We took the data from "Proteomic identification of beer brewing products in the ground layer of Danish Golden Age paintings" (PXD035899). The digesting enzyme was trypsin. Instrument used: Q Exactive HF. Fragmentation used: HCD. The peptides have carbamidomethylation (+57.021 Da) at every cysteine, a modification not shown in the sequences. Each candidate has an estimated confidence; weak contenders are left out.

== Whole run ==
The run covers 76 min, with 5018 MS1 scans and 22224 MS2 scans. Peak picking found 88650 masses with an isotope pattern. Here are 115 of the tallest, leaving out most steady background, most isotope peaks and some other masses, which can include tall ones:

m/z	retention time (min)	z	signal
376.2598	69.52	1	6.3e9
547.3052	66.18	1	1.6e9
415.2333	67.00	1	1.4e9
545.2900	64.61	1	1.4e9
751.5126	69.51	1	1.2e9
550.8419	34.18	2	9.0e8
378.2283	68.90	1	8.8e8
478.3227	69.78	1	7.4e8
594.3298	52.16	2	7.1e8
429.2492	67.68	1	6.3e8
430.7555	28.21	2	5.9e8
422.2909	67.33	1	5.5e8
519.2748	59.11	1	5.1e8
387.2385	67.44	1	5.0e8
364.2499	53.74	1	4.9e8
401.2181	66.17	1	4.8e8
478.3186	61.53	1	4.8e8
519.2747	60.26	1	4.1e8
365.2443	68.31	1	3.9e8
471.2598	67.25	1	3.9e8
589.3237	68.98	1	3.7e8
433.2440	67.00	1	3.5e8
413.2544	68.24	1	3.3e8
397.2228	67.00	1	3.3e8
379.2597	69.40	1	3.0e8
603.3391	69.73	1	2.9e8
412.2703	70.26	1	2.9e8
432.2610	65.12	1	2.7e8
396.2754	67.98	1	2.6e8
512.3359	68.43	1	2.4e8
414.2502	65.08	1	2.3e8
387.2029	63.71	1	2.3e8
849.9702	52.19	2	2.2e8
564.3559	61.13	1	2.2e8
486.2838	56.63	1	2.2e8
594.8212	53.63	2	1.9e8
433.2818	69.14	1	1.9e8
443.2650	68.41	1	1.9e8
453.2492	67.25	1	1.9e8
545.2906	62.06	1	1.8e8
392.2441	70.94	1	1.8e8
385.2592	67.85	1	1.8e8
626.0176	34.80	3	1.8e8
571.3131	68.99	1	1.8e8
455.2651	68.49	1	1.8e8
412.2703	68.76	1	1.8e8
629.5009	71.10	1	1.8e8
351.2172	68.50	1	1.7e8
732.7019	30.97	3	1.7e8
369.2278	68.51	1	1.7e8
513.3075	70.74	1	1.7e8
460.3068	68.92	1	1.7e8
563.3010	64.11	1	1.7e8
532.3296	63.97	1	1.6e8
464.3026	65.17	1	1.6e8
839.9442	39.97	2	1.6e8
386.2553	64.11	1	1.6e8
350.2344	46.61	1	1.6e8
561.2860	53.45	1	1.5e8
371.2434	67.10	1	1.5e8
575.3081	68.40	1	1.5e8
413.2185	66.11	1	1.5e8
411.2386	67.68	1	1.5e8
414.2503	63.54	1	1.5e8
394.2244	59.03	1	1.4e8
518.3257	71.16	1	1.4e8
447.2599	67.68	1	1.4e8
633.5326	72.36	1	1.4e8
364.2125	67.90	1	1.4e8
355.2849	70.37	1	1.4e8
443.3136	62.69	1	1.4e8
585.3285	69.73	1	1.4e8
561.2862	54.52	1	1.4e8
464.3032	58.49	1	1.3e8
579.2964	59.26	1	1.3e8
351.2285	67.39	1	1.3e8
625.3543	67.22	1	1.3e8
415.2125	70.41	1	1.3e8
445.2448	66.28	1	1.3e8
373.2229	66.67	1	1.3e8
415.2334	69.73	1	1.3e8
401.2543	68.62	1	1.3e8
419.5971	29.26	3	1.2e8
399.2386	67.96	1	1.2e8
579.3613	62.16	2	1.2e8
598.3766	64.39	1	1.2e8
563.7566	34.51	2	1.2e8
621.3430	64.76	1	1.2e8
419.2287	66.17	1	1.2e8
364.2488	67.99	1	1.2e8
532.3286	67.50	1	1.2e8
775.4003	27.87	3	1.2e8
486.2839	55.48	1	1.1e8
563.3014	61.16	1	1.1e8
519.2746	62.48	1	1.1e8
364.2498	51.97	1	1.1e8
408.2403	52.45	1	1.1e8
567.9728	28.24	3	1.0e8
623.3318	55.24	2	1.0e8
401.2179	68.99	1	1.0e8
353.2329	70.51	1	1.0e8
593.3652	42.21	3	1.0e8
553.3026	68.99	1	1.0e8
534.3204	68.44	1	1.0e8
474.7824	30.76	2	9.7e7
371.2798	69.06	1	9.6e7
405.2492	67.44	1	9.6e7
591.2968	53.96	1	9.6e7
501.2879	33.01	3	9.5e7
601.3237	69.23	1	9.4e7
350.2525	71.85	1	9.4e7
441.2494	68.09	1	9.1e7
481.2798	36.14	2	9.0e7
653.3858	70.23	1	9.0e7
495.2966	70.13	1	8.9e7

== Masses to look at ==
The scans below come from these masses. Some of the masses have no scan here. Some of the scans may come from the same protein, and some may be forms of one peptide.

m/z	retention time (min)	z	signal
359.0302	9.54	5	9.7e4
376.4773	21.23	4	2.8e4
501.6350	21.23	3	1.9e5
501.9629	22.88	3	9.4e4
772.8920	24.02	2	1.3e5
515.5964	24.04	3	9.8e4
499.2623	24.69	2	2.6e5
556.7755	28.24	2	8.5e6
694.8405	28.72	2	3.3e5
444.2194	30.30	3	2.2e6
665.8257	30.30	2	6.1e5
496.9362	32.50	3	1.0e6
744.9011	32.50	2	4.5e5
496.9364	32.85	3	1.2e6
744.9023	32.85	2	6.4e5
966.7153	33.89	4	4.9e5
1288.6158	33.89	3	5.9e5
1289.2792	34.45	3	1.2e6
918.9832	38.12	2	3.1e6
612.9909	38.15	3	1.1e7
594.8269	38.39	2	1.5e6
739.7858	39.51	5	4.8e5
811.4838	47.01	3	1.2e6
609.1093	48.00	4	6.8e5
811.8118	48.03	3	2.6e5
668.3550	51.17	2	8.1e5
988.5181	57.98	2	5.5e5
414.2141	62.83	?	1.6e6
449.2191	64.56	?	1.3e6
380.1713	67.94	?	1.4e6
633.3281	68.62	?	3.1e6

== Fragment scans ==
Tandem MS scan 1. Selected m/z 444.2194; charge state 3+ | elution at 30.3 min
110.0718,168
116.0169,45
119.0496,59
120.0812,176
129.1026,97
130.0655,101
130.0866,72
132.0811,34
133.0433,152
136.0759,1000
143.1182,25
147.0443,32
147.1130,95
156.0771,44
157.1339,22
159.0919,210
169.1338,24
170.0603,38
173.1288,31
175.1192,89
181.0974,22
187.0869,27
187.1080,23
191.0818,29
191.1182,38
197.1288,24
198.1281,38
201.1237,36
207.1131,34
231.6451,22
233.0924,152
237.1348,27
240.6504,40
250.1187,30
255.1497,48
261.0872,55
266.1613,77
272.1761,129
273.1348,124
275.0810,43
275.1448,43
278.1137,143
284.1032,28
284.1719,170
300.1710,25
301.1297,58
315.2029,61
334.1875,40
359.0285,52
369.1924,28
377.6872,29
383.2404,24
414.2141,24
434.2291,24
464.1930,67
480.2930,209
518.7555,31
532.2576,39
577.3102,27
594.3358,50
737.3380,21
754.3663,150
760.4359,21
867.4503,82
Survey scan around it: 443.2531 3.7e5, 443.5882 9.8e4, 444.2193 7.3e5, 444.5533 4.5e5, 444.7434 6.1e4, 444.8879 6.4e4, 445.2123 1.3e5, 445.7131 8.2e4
Matched peaks:
- 136.0759: Y immonium
- 159.0919: W immonium
- 480.2930: y4
- 284.1719: y2
- 110.0718: H immonium
- 133.0433: C(cam) immonium
- 754.3663: y6
- 278.1137: b2
- 272.1761: int(WI-CO)
- 273.1348: int(NW-CO)
- 129.1026: y1-H2O
- 147.1130: y1
- 867.4503: y7
- 266.1613: y2-H2O
- 130.0866: y1-NH3
- 464.1930: b3
- 301.1297: int(NW)
- 261.0872: b2-NH3
- 594.3358: y5
- 275.0810: int(CN)
- 240.6504: y4^2
- 334.1875: int(PVH)
- 518.7555: y8-NH3^2
- 250.1187: a2
- 377.6872: y6^2
- 577.3102: y5-NH3
- 237.1348: int(VH)
- 300.1710: int(WI)
- 383.2404: y3
- 169.1338: int(PV-CO)
- 197.1288: int(PV)
- 414.2141: int(NWI)
- 434.2291: y7^2
- 737.3380: y6-NH3
Peptide call: YNWICNPVHK
P(correct): 0.99

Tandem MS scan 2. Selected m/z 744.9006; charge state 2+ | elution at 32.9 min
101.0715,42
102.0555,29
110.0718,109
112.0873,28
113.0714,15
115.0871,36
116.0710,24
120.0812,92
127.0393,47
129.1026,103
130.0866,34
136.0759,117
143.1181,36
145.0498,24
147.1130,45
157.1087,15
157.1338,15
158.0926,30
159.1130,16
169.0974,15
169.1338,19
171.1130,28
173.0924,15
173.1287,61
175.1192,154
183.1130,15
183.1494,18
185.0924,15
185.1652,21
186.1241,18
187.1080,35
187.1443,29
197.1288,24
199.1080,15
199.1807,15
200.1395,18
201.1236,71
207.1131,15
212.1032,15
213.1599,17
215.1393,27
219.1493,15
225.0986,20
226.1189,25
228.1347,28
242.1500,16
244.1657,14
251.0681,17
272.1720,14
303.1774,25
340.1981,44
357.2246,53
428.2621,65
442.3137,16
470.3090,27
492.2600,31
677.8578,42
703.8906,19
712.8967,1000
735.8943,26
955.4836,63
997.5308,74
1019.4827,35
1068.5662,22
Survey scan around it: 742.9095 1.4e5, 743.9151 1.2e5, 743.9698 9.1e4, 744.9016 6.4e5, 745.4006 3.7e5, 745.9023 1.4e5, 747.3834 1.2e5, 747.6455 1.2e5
Matched peaks:
- 712.8967: prec-CH4SO^2
- 175.1192: y1
- 997.5308: b9
- 201.1236: b2
- 428.2621: y4-CH4SO
- 955.4836: y9-CH4SO
- 173.1287: a2
- 357.2246: b3
- 340.1981: b3-NH3
- 1019.4827: y9
- 492.2600: y4
- 158.0926: y1-NH3
- 102.0555: E immonium
- 112.0873: R-NH3 immonium
- 470.3090: b4
- 735.8943: prec-H2O^2
- 1068.5662: y10-CH4SO
- 442.3137: a4
- 157.1087: y1-H2O
- 183.1130: b2-H2O
Peptide call: SLRIPVSEDM(ox)LGR
P(correct): 0.75
Competing matches: none of these (0.25)

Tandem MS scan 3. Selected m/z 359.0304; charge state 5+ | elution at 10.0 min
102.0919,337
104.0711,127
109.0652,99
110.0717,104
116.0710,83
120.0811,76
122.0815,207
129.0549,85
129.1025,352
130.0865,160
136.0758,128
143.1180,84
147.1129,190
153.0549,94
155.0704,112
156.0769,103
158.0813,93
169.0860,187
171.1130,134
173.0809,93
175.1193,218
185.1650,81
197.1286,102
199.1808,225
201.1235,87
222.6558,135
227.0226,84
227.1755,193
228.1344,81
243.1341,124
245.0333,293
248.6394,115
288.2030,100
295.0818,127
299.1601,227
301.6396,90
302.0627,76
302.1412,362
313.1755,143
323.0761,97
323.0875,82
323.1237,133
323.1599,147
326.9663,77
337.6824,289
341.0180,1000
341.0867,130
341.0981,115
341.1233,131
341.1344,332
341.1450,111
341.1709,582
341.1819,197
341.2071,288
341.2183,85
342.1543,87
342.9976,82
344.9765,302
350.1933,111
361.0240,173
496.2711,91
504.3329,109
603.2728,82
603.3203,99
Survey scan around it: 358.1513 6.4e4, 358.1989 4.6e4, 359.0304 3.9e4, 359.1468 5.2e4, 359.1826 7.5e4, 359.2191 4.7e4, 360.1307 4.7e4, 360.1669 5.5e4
Matched peaks: none
Peptide call: unassigned

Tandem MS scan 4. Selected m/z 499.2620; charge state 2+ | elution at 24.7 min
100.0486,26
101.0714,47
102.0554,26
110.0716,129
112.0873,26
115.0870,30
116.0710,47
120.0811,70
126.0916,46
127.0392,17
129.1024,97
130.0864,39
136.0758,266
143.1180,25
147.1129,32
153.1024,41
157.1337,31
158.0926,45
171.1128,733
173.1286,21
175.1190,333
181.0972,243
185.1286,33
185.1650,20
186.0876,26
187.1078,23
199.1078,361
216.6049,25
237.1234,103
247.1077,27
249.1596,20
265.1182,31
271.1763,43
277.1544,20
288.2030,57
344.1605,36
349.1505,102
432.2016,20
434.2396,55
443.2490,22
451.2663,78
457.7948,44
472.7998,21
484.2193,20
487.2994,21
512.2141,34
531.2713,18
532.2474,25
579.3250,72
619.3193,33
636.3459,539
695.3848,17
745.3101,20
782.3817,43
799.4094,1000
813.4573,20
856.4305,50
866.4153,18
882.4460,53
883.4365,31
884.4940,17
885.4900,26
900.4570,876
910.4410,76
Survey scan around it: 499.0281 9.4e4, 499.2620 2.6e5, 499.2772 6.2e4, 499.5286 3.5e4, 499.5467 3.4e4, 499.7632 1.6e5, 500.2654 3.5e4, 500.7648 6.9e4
Matched peaks:
- 799.4094: y6
- 900.4570: y7
- 171.1128: a2
- 636.3459: y5
- 199.1078: b2
- 175.1190: y1
- 136.0758: Y immonium
- 181.0972: b2-H2O
- 237.1234: int(TY-CO)
- 349.1505: int(YGQ)
- 451.2663: y3
- 579.3250: y4
- 288.2030: y2
- 434.2396: y3-NH3
- 882.4460: y7-H2O
- 101.0714: Q immonium
- 158.0926: y1-NH3
- 782.3817: y6-NH3
- 271.1763: y2-NH3
- 344.1605: b3-H2O
- 512.2141: int(YGQY)
- 619.3193: y5-NH3
- 265.1182: int(TY)
- 883.4365: y7-NH3
- 247.1077: int(TY-H2O)
- 186.0876: int(GQ)
- 112.0873: R-NH3 immonium
- 249.1596: int(YI-CO)
- 277.1544: int(YI)
Peptide call: PTYGQYIR
P(correct): 0.99

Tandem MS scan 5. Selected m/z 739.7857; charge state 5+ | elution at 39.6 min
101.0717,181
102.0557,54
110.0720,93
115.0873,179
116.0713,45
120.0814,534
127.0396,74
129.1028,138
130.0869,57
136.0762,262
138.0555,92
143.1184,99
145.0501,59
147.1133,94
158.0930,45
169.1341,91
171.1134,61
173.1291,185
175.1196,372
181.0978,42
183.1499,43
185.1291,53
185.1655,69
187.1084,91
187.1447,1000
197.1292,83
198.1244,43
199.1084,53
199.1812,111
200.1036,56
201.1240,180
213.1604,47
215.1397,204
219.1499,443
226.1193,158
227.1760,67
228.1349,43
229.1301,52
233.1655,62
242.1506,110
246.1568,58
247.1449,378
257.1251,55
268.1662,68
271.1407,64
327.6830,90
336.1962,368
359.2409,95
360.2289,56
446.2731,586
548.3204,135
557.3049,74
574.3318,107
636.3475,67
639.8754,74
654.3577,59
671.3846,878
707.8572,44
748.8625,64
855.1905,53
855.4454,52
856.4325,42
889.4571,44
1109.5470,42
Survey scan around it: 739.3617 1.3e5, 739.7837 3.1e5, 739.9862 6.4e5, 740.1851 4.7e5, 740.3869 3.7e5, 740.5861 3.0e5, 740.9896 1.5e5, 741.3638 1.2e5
Matched peaks: none
Peptide call: unidentified

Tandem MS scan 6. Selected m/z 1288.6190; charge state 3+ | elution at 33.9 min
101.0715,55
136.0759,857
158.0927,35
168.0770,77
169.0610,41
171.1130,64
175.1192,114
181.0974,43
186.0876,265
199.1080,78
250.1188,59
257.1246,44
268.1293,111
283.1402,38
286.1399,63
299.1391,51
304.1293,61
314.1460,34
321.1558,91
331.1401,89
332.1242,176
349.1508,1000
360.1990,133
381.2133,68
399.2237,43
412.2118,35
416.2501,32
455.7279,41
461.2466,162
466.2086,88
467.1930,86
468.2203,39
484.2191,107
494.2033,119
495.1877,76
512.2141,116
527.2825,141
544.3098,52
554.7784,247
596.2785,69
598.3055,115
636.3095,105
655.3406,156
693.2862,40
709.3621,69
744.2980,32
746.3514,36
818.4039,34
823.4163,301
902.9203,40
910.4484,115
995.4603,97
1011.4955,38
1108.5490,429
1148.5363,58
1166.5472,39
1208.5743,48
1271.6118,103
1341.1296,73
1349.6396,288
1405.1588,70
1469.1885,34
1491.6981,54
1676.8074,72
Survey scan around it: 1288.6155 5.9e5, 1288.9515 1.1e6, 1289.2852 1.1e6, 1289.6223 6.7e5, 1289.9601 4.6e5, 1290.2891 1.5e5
Matched peaks:
- 349.1508: b3
- 136.0759: Y immonium
- 1108.5490: y10
- 823.4163: y7
- 1349.6396: y25^2
- 186.0876: b2
- 554.7784: y10^2
- 332.1242: b3-NH3
- 461.2466: y4
- 655.3406: int(PTSLQQ)
- 527.2825: int(PTSLQ)
- 360.1990: y3
- 494.2033: b4-H2O
- 512.2141: b4
- 598.3055: y5
- 175.1192: y1
- 268.1293: int(PTS-H2O)
- 484.2191: a4
- 636.3095: y11^2
- 1271.6118: y11
- 995.4603: y18^2
- 321.1558: a3
- 331.1401: b3-H2O
- 199.1080: int(PT)
- 168.0770: b2-H2O
- 495.1877: b4-NH3
- 1341.1296: y25-NH3^2
- 1676.8074: y31^2
- 1405.1588: y26-NH3^2
- 596.2785: int(PGQGQQ)
- 171.1130: int(IG)
- 286.1399: int(PTS)
- 1148.5363: b10-H2O
- 101.0715: a1
- 1491.6981: y13
- 1208.5743: y22^2
- 257.1246: int(QQ)
- 181.0974: int(PT-H2O)
- 399.2237: int(PTSL)
- 455.7279: y8^2
- 169.0610: b2-NH3
- 902.9203: y16^2
- 693.2862: b6-NH3
- 1166.5472: b10
- 468.2203: int(PGQGQ)
- 1011.4955: y9
- 283.1402: int(QPG)
- 746.3514: y13^2
- 158.0927: a2
- 412.2118: y7^2
- 314.1460: int(QGQ)
- 1469.1885: y27-NH3^2
Peptide call: QGYYPTSLQQPGQGQQIGQGQQGYYPTSPQHTGQR
P(correct): 0.99

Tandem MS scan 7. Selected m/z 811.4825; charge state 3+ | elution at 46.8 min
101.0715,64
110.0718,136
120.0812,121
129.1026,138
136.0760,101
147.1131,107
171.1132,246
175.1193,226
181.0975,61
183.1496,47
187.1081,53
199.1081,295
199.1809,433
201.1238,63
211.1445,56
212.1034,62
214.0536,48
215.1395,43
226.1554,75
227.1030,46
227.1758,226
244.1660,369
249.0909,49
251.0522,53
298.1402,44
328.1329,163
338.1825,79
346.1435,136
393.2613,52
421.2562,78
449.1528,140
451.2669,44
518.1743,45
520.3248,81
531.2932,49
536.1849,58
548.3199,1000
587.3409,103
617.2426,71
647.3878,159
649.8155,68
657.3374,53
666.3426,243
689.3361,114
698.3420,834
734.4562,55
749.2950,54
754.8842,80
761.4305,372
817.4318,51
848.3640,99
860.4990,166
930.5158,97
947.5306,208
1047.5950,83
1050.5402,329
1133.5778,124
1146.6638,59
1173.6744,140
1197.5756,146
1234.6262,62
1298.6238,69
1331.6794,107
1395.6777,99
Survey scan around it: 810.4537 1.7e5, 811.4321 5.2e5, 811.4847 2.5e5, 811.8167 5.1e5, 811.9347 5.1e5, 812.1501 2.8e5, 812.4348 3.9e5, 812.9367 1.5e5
Matched peaks:
- 199.1809: a2
- 244.1660: y2
- 227.1758: b2
- 1173.6744: y10
- 129.1026: y1-H2O
- 110.0718: H immonium
- 147.1131: y1
- 587.3409: y10^2
- 1047.5950: b11
- 520.3248: b5
- 338.1825: int(HVT)
- 421.2562: b4
- 226.1554: y2-H2O
- 101.0715: Q immonium
- 1146.6638: b12
- 734.4562: b7
- 393.2613: a4
- 451.2669: int(HVTI)
Peptide call: LLGHVTIAQGGVLPNIHQNLLPK
P(correct): 0.90

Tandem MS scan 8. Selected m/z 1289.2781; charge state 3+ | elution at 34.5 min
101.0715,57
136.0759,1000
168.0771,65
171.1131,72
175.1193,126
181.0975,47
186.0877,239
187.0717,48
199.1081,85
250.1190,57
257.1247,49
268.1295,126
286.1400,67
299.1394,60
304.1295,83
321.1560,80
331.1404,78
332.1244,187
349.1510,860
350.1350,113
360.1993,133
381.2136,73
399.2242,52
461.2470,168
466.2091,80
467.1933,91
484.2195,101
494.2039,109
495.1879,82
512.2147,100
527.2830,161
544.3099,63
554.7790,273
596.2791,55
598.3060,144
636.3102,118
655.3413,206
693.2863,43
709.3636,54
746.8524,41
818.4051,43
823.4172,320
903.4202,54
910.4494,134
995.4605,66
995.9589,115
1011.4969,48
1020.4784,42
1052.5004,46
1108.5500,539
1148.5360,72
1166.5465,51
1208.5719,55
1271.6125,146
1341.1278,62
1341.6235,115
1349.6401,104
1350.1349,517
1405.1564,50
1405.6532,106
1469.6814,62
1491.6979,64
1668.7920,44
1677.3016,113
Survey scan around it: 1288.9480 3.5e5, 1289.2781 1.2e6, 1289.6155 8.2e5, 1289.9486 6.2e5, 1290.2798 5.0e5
Matched peaks:
- 136.0759: Y immonium
- 349.1510: b3
- 1108.5500: y10
- 1350.1349: y25^2
- 823.4172: y7
- 554.7790: y10^2
- 186.0877: b2
- 655.3413: int(PTSLQQ)
- 332.1244: b3-NH3
- 461.2470: y4
- 527.2830: int(PTSLQ)
- 1271.6125: y11
- 598.3060: y5
- 910.4494: y8
- 360.1993: y3
- 268.1295: int(PTS-H2O)
- 175.1193: y1
- 636.3102: y11^2
- 1341.6235: y25-NH3^2
- 995.9589: y18^2
- 1677.3016: y31^2
- 494.2039: b4-H2O
- 1405.6532: y26-NH3^2
- 484.2195: a4
- 512.2147: b4
- 199.1081: int(PT)
- 495.1879: b4-NH3
- 321.1560: a3
- 331.1404: b3-H2O
- 1148.5360: b10-H2O
- 171.1131: int(IG)
- 286.1400: int(PTS)
- 168.0771: b2-H2O
- 1491.6979: y13
- 1469.6814: y27-NH3^2
- 1341.1278: y25-H2O^2
- 101.0715: a1
- 596.2791: int(PGQGQQ)
- 903.4202: y16^2
- 399.2242: int(PTSL)
- 1166.5465: b10
- 1405.1564: y26-H2O^2
- 257.1247: int(QQ)
- 187.0717: int(GQ(deam))
- 1011.4969: y9
- 181.0975: int(PT-H2O)
- 1052.5004: y19^2
- 1668.7920: y31-NH3^2
- 693.2863: b6-NH3
- 1020.4784: b9-H2O
Peptide call: QGYYPTSLQQPGQGQQIGQGQ(deam)QGYYPTSPQHTGQR picked at isotope +1
P(correct): 0.90

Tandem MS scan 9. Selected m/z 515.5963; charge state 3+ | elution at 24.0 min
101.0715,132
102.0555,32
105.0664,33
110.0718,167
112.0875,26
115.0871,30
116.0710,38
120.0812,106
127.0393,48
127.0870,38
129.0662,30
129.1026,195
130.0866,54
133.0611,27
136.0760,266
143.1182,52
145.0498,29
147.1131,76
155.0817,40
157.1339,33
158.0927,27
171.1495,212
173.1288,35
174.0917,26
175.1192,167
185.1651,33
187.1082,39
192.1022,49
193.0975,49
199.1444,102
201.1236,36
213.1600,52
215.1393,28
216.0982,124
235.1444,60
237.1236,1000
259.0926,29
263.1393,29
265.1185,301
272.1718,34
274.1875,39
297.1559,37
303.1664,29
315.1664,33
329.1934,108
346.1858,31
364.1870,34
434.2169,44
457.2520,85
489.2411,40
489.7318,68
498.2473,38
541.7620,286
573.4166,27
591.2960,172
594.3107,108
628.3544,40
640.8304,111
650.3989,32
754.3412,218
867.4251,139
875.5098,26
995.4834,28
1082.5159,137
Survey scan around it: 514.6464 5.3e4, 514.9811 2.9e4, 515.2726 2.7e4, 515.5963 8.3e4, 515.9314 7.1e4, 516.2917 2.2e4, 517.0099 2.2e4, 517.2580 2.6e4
Matched peaks:
- 237.1236: a2
- 265.1185: b2
- 541.7620: y9^2
- 136.0760: Y immonium
- 754.3412: y6
- 171.1495: int(VV-CO)
- 591.2960: y10^2
- 110.0718: H immonium
- 175.1192: y1
- 867.4251: y7
- 1082.5159: y9
- 101.0715: Q immonium
- 216.0982: int(SQ)
- 640.8304: y11^2
- 594.3107: y5
- 329.1934: y3
- 199.1444: int(VV)
- 457.2520: y4
- 489.7318: y8-NH3^2
- 235.1444: int(YV-CO)
- 434.2169: y7^2
- 155.0817: int(GP)
- 187.1082: int(VS)
- 127.0870: int(GP-CO)
- 498.2473: y8^2
- 297.1559: int(VSQ-H2O)
- 272.1718: y2
- 364.1870: b3
- 315.1664: int(VSQ)
- 263.1393: int(YV)
- 995.4834: y8
- 158.0927: y1-NH3
- 112.0875: R-NH3 immonium
Peptide call: TYVVSQICHQGPR
P(correct): 0.99

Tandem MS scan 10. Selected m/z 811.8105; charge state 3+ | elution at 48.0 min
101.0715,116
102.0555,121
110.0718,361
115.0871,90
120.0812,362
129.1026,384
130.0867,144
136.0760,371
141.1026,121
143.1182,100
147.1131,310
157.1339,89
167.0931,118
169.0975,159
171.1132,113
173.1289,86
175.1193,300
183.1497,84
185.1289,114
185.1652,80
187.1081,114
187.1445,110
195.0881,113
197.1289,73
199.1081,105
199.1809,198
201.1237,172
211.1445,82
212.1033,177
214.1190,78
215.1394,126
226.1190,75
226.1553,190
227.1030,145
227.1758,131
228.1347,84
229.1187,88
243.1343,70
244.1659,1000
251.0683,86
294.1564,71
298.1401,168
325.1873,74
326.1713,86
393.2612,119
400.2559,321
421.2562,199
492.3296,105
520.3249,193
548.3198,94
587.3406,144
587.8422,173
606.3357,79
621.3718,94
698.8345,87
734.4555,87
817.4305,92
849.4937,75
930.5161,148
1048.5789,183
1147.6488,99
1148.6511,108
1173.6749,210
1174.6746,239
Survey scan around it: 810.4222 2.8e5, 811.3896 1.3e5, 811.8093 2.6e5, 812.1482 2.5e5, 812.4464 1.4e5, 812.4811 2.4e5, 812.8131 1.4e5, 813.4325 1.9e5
Against scan 7, the neutral mass is about 0.98 Da heavier. Recurring here: scan 7's b2, b4, b5, b7, y1, y2, y10 and y10^2. Shifted by that mass: that scan's b11 to 1048.5789, b12 to 1147.6488.
Matched peaks:
- 244.1659: y2
- 129.1026: y1-H2O
- 110.0718: H immonium
- 147.1131: y1
- 1174.6746: y10 isotope
- 1173.6749: y10
- 421.2562: b4
- 199.1809: a2
- 520.3249: b5
- 226.1553: y2-H2O
- 1048.5789: b11
- 587.8422: y10^2 isotope
- 587.3406: y10^2
- 130.0867: y1-NH3
- 227.1758: b2
- 393.2612: a4
- 101.0715: Q immonium
- 1148.6511: b12 isotope
- 492.3296: a5
- 1147.6488: b12
- 621.3718: b6
- 734.4555: b7
- 214.1190: int(GGV)
- 849.4937: y7
- 325.1873: int(LPN)
- 294.1564: int(GHV)
Peptide call: LLGHVTIAQ(deam)GGVLPNIHQNLLPK
P(correct): 0.95

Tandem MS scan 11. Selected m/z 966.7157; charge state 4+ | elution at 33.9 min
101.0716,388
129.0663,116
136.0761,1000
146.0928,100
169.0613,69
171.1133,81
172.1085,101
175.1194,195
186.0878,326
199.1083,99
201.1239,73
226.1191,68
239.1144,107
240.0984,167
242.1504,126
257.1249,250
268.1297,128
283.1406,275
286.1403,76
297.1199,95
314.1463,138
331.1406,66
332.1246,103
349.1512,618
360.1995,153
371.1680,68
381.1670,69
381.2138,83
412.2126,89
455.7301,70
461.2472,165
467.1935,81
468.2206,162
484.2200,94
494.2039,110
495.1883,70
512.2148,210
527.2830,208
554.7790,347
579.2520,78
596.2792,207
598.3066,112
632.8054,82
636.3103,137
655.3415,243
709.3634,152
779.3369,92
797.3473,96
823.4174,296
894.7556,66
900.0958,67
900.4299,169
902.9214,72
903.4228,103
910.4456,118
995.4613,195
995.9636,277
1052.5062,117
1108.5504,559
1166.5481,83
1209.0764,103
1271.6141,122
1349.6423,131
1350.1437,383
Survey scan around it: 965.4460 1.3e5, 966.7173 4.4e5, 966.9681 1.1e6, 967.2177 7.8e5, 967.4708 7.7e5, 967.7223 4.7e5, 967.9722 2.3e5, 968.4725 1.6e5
Same neutral mass as scan 6, in a different charge state and at about the same time. Shared peaks include that scan's y8^2, y10, y10^2, y11, y11^2, y16^2, y18^2 and y25^2.
Matched peaks:
- 136.0761: Y immonium
- 349.1512: b3
- 1108.5504: y10
- 101.0716: a1
- 1350.1437: y25^2 isotope
- 554.7790: y10^2
- 186.0878: b2
- 823.4174: y7
- 995.9636: y18^2 isotope
- 283.1406: int(QPG)
- 257.1249: int(QQ)
- 655.3415: int(PTSLQQ)
- 512.2148: b4
- 527.2830: int(PTSLQ)
- 596.2792: int(PGQGQQ)
- 995.4613: y18^2
- 175.1194: y1
- 900.4299: y25^3 isotope
- 461.2472: y4
- 468.2206: int(PGQGQ)
- 360.1995: y3
- 314.1463: int(QGQ)
- 636.3103: y11^2
- 1349.6423: y25^2
- 268.1297: int(PTS-H2O)
- 242.1504: int(LQ)
- 1271.6141: y11
- 598.3066: y5
- 494.2039: b4-H2O
- 239.1144: int(HT)
- 903.4228: y16^2 isotope
- 332.1246: b3-NH3
- 199.1083: int(PT)
- 797.3473: b7
- 484.2200: a4
- 779.3369: b7-H2O
- 412.2126: y7^2
- 1166.5481: b10
- 171.1133: int(IG)
- 286.1403: int(PTS)
- 201.1239: int(SL)
- 902.9214: y16^2
- 495.1883: b4-NH3
- 455.7301: y8^2
- 169.0613: b2-NH3
- 371.1680: int(GQGQ)
- 226.1191: int(QP)
- 900.0958: y25^3
- 331.1406: b3-H2O
Peptide call: QGYYPTSLQQPGQGQQIGQGQQGYYPTSPQHTGQR
P(correct): 0.90

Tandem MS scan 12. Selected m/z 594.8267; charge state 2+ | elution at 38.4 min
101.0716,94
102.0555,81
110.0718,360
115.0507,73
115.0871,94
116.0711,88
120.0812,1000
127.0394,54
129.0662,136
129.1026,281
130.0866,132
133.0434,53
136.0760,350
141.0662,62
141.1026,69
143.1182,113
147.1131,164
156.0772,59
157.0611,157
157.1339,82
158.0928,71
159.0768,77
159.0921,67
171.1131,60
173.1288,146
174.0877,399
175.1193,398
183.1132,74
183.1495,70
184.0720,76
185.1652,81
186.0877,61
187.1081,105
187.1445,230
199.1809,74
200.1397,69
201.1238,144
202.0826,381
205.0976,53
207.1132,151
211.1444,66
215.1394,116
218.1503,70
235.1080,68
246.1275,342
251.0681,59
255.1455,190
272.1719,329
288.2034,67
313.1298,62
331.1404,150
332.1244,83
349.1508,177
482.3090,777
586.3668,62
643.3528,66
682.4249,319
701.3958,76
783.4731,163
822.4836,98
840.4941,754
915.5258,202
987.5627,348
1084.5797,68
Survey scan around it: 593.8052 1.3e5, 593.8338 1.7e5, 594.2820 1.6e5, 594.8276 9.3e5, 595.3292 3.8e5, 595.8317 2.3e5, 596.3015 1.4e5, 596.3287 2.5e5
Matched peaks:
- 175.1193: y1
- 246.1275: a2
- 915.5258: y8
- 101.0716: Q immonium
- 701.3958: y6
- 158.0928: y1-NH3
- 586.3668: y5
- 133.0434: a1
Peptide call: CITLDQLAVR
P(correct): 0.60
Competing matches: none of these (0.40)

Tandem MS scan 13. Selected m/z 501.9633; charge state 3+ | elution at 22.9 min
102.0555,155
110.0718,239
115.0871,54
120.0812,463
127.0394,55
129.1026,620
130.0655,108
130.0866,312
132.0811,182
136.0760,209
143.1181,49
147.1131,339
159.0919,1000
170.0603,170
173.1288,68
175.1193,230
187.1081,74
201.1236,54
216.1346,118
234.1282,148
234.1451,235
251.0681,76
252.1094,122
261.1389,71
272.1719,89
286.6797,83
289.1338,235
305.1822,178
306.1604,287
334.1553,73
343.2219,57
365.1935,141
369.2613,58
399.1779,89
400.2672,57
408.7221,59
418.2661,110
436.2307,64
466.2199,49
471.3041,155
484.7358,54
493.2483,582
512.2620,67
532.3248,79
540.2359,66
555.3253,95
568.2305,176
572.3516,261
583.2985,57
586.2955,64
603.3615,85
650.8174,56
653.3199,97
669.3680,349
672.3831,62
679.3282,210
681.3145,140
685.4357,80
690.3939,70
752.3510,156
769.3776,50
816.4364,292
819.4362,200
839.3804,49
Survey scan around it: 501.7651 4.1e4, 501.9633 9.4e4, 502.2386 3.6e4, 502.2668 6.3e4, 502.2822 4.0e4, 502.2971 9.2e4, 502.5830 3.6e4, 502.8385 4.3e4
Matched peaks:
- 572.3516: y5
- 175.1193: y1
- 136.0760: Y immonium
- 819.4362: b7
- 471.3041: y4
- 555.3253: y5-NH3
- 272.1719: y2
- 603.3615: b5
- 286.6797: y5^2
- 685.4357: y6
- 532.3248: b4
- 690.3939: b6
- 672.3831: b6-H2O
- 369.2613: b3
- 400.2672: y3
- 343.2219: y6^2
Peptide call: RVIYASQ(deam)LTAKPR
P(correct): 0.99

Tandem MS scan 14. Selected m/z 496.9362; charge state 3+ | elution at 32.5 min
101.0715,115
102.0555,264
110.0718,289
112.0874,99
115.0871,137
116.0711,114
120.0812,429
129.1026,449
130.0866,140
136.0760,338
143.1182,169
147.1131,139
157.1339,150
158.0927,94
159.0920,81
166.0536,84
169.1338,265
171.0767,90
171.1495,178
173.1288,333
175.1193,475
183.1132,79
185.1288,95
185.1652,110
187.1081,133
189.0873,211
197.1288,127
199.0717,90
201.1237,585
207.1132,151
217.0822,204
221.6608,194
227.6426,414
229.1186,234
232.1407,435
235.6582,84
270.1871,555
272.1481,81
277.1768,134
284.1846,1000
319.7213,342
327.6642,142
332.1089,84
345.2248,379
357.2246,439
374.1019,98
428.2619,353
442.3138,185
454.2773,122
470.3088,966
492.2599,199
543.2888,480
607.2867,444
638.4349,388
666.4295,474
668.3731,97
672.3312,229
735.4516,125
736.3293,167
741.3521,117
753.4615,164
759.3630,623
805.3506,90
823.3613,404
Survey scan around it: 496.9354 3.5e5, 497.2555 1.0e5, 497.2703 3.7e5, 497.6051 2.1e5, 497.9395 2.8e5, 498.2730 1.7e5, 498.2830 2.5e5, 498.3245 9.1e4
Matched peaks:
- 284.1846: b5^2
- 470.3088: b4
- 759.3630: y7-CH4SO
- 201.1237: b2
- 543.2888: y5-CH4SO
- 175.1193: y1
- 666.4295: b6
- 607.2867: y5
- 357.2246: b3
- 232.1407: y2
- 823.3613: y7
- 638.4349: a6
- 345.2248: y3
- 428.2619: y4-CH4SO
- 173.1288: a2
- 169.1338: int(PV-CO)
- 102.0555: E immonium
- 672.3312: y6-CH4SO
- 189.0873: int(SE-CO)
- 217.0822: int(SE)
- 492.2599: y4
- 442.3138: a4
- 736.3293: y6
- 753.4615: b7
- 187.1081: int(VS)
- 197.1288: int(PV)
- 735.4516: b7-H2O
- 112.0874: R-NH3 immonium
- 158.0927: y1-NH3
- 199.0717: int(SE-H2O)
- 805.3506: y7-H2O
- 332.1089: int(SED)
- 235.6582: b4^2
- 183.1132: b2-H2O
Peptide call: SLRIPVSEDM(ox)LGR
P(correct): 0.99

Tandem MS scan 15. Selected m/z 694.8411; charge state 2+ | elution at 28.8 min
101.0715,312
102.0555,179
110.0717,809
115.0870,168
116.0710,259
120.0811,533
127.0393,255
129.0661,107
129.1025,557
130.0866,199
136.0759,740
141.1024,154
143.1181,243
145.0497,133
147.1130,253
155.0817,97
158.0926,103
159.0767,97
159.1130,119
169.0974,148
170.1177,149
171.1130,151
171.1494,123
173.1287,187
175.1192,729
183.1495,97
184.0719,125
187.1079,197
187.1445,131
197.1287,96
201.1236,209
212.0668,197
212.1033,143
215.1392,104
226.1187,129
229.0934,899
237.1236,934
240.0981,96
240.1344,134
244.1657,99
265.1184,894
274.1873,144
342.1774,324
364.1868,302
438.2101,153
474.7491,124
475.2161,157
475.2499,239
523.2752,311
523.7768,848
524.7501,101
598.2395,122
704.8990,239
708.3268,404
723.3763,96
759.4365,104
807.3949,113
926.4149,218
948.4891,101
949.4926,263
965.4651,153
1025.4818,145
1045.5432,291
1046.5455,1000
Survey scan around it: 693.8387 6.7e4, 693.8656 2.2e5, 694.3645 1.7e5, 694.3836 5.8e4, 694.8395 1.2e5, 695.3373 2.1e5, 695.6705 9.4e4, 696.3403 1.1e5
Against scan 9, the neutral mass is about 156.10 Da lighter. Recurring here: scan 9's b2 and b3. Shifted by that mass: that scan's y2 to 116.0710 (y1 here), y5 to 438.2101 (y4 here), y6 to 598.2395 (y5 here), y9 to 926.4149 (y8 here).
Matched peaks:
- 237.1236: a2
- 265.1184: b2
- 110.0717: H immonium
- 136.0759: Y immonium
- 101.0715: Q immonium
- 364.1868: b3
- 116.0710: y1
- 926.4149: y8
- 438.2101: y4
- 1025.4818: y9
- 598.2395: y5
- 155.0817: y2-H2O
Peptide call: TYVVSQICHQGP
P(correct): 0.99

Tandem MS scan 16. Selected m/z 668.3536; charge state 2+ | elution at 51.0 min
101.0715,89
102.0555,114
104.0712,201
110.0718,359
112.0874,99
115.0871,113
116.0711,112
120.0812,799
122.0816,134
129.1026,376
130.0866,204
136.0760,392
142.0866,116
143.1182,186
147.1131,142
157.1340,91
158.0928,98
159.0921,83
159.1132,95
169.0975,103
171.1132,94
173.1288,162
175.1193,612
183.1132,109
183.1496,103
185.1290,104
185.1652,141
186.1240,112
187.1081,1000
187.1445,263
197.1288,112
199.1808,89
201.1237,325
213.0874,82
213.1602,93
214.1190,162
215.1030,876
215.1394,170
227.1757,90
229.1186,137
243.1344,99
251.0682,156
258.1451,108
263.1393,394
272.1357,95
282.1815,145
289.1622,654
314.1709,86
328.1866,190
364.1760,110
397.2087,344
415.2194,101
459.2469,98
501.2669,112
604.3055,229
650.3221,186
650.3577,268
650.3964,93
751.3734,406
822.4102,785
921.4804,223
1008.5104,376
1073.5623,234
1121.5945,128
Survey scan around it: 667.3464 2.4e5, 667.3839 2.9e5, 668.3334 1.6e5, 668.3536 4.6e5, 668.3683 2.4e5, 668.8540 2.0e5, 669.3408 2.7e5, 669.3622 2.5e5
Matched peaks:
- 187.1081: a2
- 215.1030: b2
- 120.0812: F immonium
- 822.4102: y7
- 289.1622: y2
- 175.1193: y1
- 751.3734: y6
- 1008.5104: y9
- 397.2087: b4-H2O
- 201.1237: int(LS)
- 604.3055: y5
- 921.4804: y8
- 328.1866: b3
- 143.1182: int(VA-CO)
- 173.1288: int(LS-CO)
- 185.1652: int(VL-CO)
- 229.1186: int(ID)
- 1121.5945: y10
- 183.1132: int(LS-H2O)
- 258.1451: int(SVA)
- 415.2194: b4
- 112.0874: R-NH3 immonium
- 158.0928: y1-NH3
- 272.1357: y2-NH3
- 171.1132: int(VA)
- 213.1602: int(VL)
Peptide call: DVLSVAFSIDNR
P(correct): 0.99

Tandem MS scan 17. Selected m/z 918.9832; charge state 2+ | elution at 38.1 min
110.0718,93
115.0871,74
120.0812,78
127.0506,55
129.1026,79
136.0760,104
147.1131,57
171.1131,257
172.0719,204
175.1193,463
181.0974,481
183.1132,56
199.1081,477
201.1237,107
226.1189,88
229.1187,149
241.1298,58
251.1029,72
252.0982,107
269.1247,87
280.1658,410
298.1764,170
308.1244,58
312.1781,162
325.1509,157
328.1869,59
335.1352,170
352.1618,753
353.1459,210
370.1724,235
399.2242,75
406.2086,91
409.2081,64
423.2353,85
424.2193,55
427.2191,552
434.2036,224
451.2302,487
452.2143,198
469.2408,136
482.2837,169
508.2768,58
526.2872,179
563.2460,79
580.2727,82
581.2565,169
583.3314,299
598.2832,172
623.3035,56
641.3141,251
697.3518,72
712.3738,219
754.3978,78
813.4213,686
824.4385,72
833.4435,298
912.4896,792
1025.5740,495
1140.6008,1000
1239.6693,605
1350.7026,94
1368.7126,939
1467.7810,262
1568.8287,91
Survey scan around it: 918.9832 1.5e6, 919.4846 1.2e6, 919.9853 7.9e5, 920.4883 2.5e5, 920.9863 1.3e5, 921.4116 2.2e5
Matched peaks:
- 352.1618: b4-H2O
- 427.2191: int(PTVE)
- 451.2302: b5-H2O
- 175.1193: y1
- 280.1658: int(PTV-H2O)
- 641.3141: int(PTVEVD)
- 370.1724: b4
- 353.1459: b4-NH3
- 172.0719: b2
- 452.2143: b5-NH3
- 526.2872: int(PTVEV)
- 598.2832: b6
- 298.1764: int(PTV)
- 581.2565: b6-NH3
- 312.1781: y2
- 469.2408: b5
- 252.0982: b3-NH3
- 110.0718: H immonium
- 269.1247: b3
- 580.2727: b6-H2O
- 399.2242: int(DLVA)
- 697.3518: b7
- 328.1869: int(VEV)
- 241.1298: a3
Peptide call: GNPTVEVDLVAGDGSLHR picked at isotope +1
P(correct): 0.85
Competing matches: none of these (0.15)

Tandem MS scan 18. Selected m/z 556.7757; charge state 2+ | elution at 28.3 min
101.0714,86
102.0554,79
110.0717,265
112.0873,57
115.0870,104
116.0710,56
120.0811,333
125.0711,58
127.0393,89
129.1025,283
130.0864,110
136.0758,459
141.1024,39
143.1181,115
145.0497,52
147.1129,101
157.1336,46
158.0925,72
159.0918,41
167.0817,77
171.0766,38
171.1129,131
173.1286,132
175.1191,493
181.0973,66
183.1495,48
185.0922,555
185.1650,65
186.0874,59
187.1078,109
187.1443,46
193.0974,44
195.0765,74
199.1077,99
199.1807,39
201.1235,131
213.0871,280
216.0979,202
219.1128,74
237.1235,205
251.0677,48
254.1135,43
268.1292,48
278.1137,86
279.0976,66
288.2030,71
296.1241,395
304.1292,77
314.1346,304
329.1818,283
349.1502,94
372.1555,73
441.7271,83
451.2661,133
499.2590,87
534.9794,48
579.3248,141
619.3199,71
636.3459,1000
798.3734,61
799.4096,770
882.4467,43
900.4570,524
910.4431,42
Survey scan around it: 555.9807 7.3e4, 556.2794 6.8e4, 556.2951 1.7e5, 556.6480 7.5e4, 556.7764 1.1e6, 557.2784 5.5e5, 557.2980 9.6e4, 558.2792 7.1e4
Against scan 4, this peptide measures about 115.03 Da heavier. Recurring here: scan 4's y1, y2, y3, y4, y5, y6 and y7. Moved by the same mass: scan 4's b2 to 314.1346 (b3 here).
Matched peaks:
- 636.3459: y5
- 799.4096: y6
- 185.0922: a2
- 900.4570: y7
- 175.1191: y1
- 136.0758: Y immonium
- 296.1241: b3-H2O
- 314.1346: b3
- 213.0871: b2
- 579.3248: y4
- 451.2661: y3
- 171.1129: int(PT-CO)
- 199.1077: int(PT)
- 349.1502: int(YGQ)
- 499.2590: y8^2
- 101.0714: Q immonium
- 441.7271: y7-H2O^2
- 195.0765: b2-H2O
- 158.0925: y1-NH3
- 288.2030: y2
- 619.3199: y5-NH3
- 181.0973: int(PT-H2O)
- 186.0874: int(GQ)
- 112.0873: R-NH3 immonium
- 882.4467: y7-H2O
Peptide call: DPTYGQYIR
P(correct): 0.99

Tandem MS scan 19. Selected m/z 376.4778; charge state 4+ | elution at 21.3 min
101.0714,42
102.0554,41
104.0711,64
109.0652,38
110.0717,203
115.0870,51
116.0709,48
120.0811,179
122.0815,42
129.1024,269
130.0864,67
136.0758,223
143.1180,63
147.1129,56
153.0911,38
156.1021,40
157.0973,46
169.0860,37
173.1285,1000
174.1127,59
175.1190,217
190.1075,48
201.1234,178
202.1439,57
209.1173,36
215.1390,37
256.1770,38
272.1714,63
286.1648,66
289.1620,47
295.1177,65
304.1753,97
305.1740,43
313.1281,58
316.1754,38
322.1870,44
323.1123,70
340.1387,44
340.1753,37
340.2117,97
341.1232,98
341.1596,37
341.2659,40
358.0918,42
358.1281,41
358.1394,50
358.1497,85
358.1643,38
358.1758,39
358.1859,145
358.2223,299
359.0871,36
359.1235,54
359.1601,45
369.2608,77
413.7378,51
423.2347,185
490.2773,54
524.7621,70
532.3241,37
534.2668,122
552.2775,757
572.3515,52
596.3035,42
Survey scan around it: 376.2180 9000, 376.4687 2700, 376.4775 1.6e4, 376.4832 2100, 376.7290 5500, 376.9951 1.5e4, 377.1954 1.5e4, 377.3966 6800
Relative to scan 13, the neutral mass is about 0.99 Da lighter. Recurring here: scan 13's b3, b4, y1, y2 and y5.
Matched peaks:
- 136.0758: Y immonium
- 175.1190: y1
- 120.0811: b2-NH3^2
- 369.2608: b3
- 272.1714: y2
- 572.3515: y5
- 101.0714: Q immonium
- 341.2659: a3
- 256.1770: b2
- 532.3241: b4
Peptide call: RVIYASQLTAKPR
P(correct): 0.90

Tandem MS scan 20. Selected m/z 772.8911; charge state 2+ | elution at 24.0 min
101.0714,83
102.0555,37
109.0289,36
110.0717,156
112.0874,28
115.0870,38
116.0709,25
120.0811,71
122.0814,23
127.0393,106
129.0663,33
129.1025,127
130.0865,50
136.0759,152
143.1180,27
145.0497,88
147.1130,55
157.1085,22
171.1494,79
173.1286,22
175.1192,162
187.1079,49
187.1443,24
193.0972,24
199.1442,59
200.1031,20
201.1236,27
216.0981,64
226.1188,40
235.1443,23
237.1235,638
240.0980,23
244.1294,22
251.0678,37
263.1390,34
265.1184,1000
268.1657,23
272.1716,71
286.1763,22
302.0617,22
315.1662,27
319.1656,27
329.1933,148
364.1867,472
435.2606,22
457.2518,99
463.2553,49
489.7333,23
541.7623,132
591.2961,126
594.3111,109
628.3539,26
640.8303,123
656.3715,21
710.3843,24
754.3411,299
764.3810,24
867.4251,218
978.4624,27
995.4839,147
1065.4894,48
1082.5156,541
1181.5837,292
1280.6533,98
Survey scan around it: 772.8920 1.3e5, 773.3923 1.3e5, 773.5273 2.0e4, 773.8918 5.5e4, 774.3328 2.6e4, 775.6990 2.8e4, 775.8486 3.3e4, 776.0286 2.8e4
Same neutral mass as scan 9, in a different charge state and at about the same time. Recurring here: scan 9's y5, y6, y7, y8, y9, y9^2, y10^2 and y11^2.
Matched peaks:
- 265.1184: b2
- 237.1235: a2
- 1082.5156: y9
- 364.1867: b3
- 754.3411: y6
- 1181.5837: y10
- 867.4251: y7
- 175.1192: y1
- 110.0717: H immonium
- 136.0759: Y immonium
- 329.1933: y3
- 995.4839: y8
- 541.7623: y9^2
- 591.2961: y10^2
- 640.8303: y11^2
- 594.3111: y5
- 457.2518: y4
- 1280.6533: y11
- 101.0714: Q immonium
- 171.1494: int(VV-CO)
- 272.1716: y2
- 216.0981: int(SQ)
- 199.1442: int(VV)
- 463.2553: b4
- 187.1079: int(VS)
- 1065.4894: y9-NH3
- 263.1390: int(YV)
- 112.0874: R-NH3 immonium
- 978.4624: y8-NH3
- 315.1662: int(VSQ)
- 235.1443: int(YV-CO)
- 268.1657: int(VVS-H2O)
- 489.7333: y8-NH3^2
- 286.1763: int(VVS)
- 157.1085: y1-H2O
- 435.2606: a4
Peptide call: TYVVSQICHQGPR
P(correct): 0.99

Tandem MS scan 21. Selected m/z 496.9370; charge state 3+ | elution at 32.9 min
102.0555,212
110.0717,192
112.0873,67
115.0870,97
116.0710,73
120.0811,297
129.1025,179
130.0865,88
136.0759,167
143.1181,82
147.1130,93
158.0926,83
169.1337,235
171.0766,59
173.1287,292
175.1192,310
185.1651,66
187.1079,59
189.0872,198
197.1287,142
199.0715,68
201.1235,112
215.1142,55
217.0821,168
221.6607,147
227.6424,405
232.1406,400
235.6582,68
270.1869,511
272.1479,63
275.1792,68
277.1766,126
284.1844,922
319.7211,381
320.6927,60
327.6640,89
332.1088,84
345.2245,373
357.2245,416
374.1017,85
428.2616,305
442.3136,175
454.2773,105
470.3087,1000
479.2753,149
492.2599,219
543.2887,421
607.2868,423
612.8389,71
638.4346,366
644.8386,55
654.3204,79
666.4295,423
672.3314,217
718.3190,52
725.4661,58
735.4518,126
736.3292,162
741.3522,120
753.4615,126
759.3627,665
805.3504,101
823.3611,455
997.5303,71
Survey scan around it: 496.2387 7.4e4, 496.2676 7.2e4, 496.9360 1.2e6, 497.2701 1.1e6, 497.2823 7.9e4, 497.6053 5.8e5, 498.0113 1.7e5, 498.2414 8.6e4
Same precursor as scan 14 and at about the same time. Shared peaks include scan 14's b7, y1, y2, y3, y4, y5, y6 and y7.
Matched peaks:
- 470.3087: b4
- 284.1844: b5^2
- 759.3627: y7-CH4SO
- 823.3611: y7
- 607.2868: y5
- 666.4295: b6
- 543.2887: y5-CH4SO
- 357.2245: b3
- 232.1406: y2
- 345.2245: y3
- 638.4346: a6
- 175.1192: y1
- 428.2616: y4-CH4SO
- 173.1287: a2
- 169.1337: int(PV-CO)
- 492.2599: y4
- 672.3314: y6-CH4SO
- 102.0555: E immonium
- 189.0872: int(SE-CO)
- 442.3136: a4
- 217.0821: int(SE)
- 736.3292: y6
- 197.1287: int(PV)
- 753.4615: b7
- 735.4518: b7-H2O
- 201.1235: b2
- 805.3504: y7-H2O
- 332.1088: int(SED)
- 158.0926: y1-NH3
- 997.5303: b9
- 612.8389: y11-CH4SO^2
- 199.0715: int(SE-H2O)
- 235.6582: b4^2
- 275.1792: b5-H2O^2
- 112.0873: R-NH3 immonium
- 187.1079: int(VS)
- 725.4661: a7
- 215.1142: y2-NH3
- 644.8386: y11^2
- 718.3190: y6-H2O
Peptide call: SLRIPVSEDM(ox)LGR
P(correct): 0.99

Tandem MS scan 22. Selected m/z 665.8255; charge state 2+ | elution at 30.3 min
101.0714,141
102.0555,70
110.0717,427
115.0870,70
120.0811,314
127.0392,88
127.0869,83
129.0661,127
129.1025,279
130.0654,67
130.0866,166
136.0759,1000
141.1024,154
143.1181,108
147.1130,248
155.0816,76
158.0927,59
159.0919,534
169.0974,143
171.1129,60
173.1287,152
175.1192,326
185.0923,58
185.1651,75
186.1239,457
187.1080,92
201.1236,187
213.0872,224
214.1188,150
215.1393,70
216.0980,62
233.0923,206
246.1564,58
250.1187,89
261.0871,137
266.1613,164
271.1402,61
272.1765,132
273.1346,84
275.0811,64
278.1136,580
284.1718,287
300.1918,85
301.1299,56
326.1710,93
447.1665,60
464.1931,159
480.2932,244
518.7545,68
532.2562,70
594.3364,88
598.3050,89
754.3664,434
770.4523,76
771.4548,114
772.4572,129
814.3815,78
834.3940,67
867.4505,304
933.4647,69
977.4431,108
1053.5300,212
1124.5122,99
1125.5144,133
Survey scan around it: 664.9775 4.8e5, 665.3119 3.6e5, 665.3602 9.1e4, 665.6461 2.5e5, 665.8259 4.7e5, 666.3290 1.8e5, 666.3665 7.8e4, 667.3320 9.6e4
Same neutral mass as scan 1, at another charge and at about the same time. Recurring here: that scan's b2, b3, y1, y2, y4, y5, y6 and y7.
Matched peaks:
- 136.0759: Y immonium
- 278.1136: b2
- 159.0919: W immonium
- 754.3664: y6
- 110.0717: H immonium
- 867.4505: y7
- 284.1718: y2
- 129.1025: y1-H2O
- 147.1130: y1
- 480.2932: y4
- 1053.5300: y8
- 130.0866: y1-NH3
- 266.1613: y2-H2O
- 464.1931: b3
- 261.0871: b2-NH3
- 250.1187: a2
- 594.3364: y5
- 273.1346: int(NW-CO)
- 518.7545: y8-NH3^2
- 275.0811: int(CN)
- 447.1665: b3-NH3
- 301.1299: int(NW)
Peptide call: YNWICNPVHK
P(correct): 0.99
Likely interfering peptide: NVGASDPDIFYTDQHGTR, charge 3, m/z 664.98; its peaks: y1 175.1192, b2 214.1188, b3 271.1402, y5 598.3050, y7 814.3815, y8 977.4431, y9 1124.5122

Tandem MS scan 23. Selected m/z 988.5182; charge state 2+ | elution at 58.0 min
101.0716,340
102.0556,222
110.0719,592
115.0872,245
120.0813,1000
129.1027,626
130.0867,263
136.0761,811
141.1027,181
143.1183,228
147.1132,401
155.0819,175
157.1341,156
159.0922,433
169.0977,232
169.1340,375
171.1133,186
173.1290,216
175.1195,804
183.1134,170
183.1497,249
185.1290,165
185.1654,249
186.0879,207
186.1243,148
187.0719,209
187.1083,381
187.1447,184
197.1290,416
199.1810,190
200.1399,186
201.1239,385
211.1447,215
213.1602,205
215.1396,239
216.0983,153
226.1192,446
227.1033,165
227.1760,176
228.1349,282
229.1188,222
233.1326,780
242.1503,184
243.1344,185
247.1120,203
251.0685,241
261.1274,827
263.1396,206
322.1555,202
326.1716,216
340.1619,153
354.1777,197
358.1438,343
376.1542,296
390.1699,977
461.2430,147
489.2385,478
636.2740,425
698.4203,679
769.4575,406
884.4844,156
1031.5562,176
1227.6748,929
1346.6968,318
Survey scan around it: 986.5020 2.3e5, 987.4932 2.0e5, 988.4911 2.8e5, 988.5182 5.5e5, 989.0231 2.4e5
Matched peaks:
- 120.0813: F immonium
- 390.1699: b3
- 1227.6748: y11
- 261.1274: b2
- 233.1326: a2
- 698.4203: y6
- 129.1027: y1-H2O
- 489.2385: b4
- 636.2740: b5
- 197.1290: b2-CH4SO
- 769.4575: y7
- 147.1132: y1
- 358.1438: int(EVM(ox)-H2O)
- 101.0716: Q immonium
- 376.1542: int(EVM(ox))
- 130.0867: y1-NH3
- 102.0556: E immonium
- 326.1716: b3-CH4SO
- 1031.5562: y9
- 884.4844: y8
- 340.1619: int(PQN)
- 461.2430: a4
Peptide call: M(ox)IEVM(ox)LPVFDAPQNLVK
P(correct): 0.99

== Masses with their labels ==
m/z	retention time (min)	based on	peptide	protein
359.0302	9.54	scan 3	unknown	-
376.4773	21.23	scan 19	RVIYASQLTAKPR	Tr-type G domain-containing protein (A0A9R1HP51)
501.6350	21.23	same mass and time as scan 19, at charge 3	RVIYASQLTAKPR	Tr-type G domain-containing protein (A0A9R1HP51)
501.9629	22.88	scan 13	RVIYASQ(deam)LTAKPR	Tr-type G domain-containing protein (A0A9R1HP51)
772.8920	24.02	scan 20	TYVVSQICHQGPR	ITR1
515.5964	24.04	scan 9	TYVVSQICHQGPR	ITR1
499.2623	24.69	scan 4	PTYGQYIR	Non-specific lipid-transfer protein 2G (P82900)
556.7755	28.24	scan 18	DPTYGQYIR	Non-specific lipid-transfer protein 2G (P82900)
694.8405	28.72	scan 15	TYVVSQICHQGP	ITR1
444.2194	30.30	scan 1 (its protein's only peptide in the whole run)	YNWICNPVHK	RPL15B (rests on one peptide)
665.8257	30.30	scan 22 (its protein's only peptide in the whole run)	YNWICNPVHK	RPL15B (rests on one peptide)
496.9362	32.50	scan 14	SLRIPVSEDM(ox)LGR	VMA2
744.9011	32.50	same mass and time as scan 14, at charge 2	SLRIPVSEDM(ox)LGR	VMA2
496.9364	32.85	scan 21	SLRIPVSEDM(ox)LGR	VMA2
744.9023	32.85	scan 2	SLRIPVSEDM(ox)LGR (uncertain)	VMA2, if the peptide is right
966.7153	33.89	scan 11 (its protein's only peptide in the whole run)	QGYYPTSLQQPGQGQQIGQGQQGYYPTSPQHTGQR	Glutenin, high molecular weight subunit 12 (P08488) (rests on one peptide)
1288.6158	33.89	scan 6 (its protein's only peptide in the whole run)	QGYYPTSLQQPGQGQQIGQGQQGYYPTSPQHTGQR	Glutenin, high molecular weight subunit 12 (P08488) (rests on one peptide)
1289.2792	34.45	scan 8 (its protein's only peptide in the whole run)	QGYYPTSLQQPGQGQQIGQGQ(deam)QGYYPTSPQHTGQR picked at isotope +1	Glutenin, high molecular weight subunit 12 (P08488) (rests on one peptide)
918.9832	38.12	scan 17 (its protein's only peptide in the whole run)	GNPTVEVDLVAGDGSLHR picked at isotope +1	phosphopyruvate hydratase (A0A9R1H4U6) (rests on one peptide)
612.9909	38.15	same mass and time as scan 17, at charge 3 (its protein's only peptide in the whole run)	GNPTVEVDLVAGDGSLHR picked at isotope +1	phosphopyruvate hydratase (A0A9R1H4U6) (rests on one peptide)
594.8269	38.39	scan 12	CITLDQLAVR (uncertain)	RPL18B, if the peptide is right
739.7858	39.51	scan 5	unknown	-
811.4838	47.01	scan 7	LLGHVTIAQGGVLPNIHQNLLPK	Histone H2A (F2DGG6)
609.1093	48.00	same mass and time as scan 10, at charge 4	LLGHVTIAQ(deam)GGVLPNIHQNLLPK	Histone H2A (F2DGG6)
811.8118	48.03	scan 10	LLGHVTIAQ(deam)GGVLPNIHQNLLPK	Histone H2A (F2DGG6)
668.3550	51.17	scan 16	DVLSVAFSIDNR	Guanine nucleotide-binding protein subunit beta-like protein A (A0A9R1FI40)
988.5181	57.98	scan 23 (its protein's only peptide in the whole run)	M(ox)IEVM(ox)LPVFDAPQNLVK	PDC5 (rests on one peptide)
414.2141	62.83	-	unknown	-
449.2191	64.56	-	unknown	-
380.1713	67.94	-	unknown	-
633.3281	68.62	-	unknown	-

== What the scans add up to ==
- Scans 4 and 18: 2 peptides of Non-specific lipid-transfer protein 2G (P82900, Triticum aestivum). These scans cover residues 70-78 of its 96 residues.
- Scans 9, 15 and 20: 2 peptides of Trypsin inhibitor CMe (ITR1, P01086, Hordeum vulgare). These scans cover residues 45-57 of its 148 residues.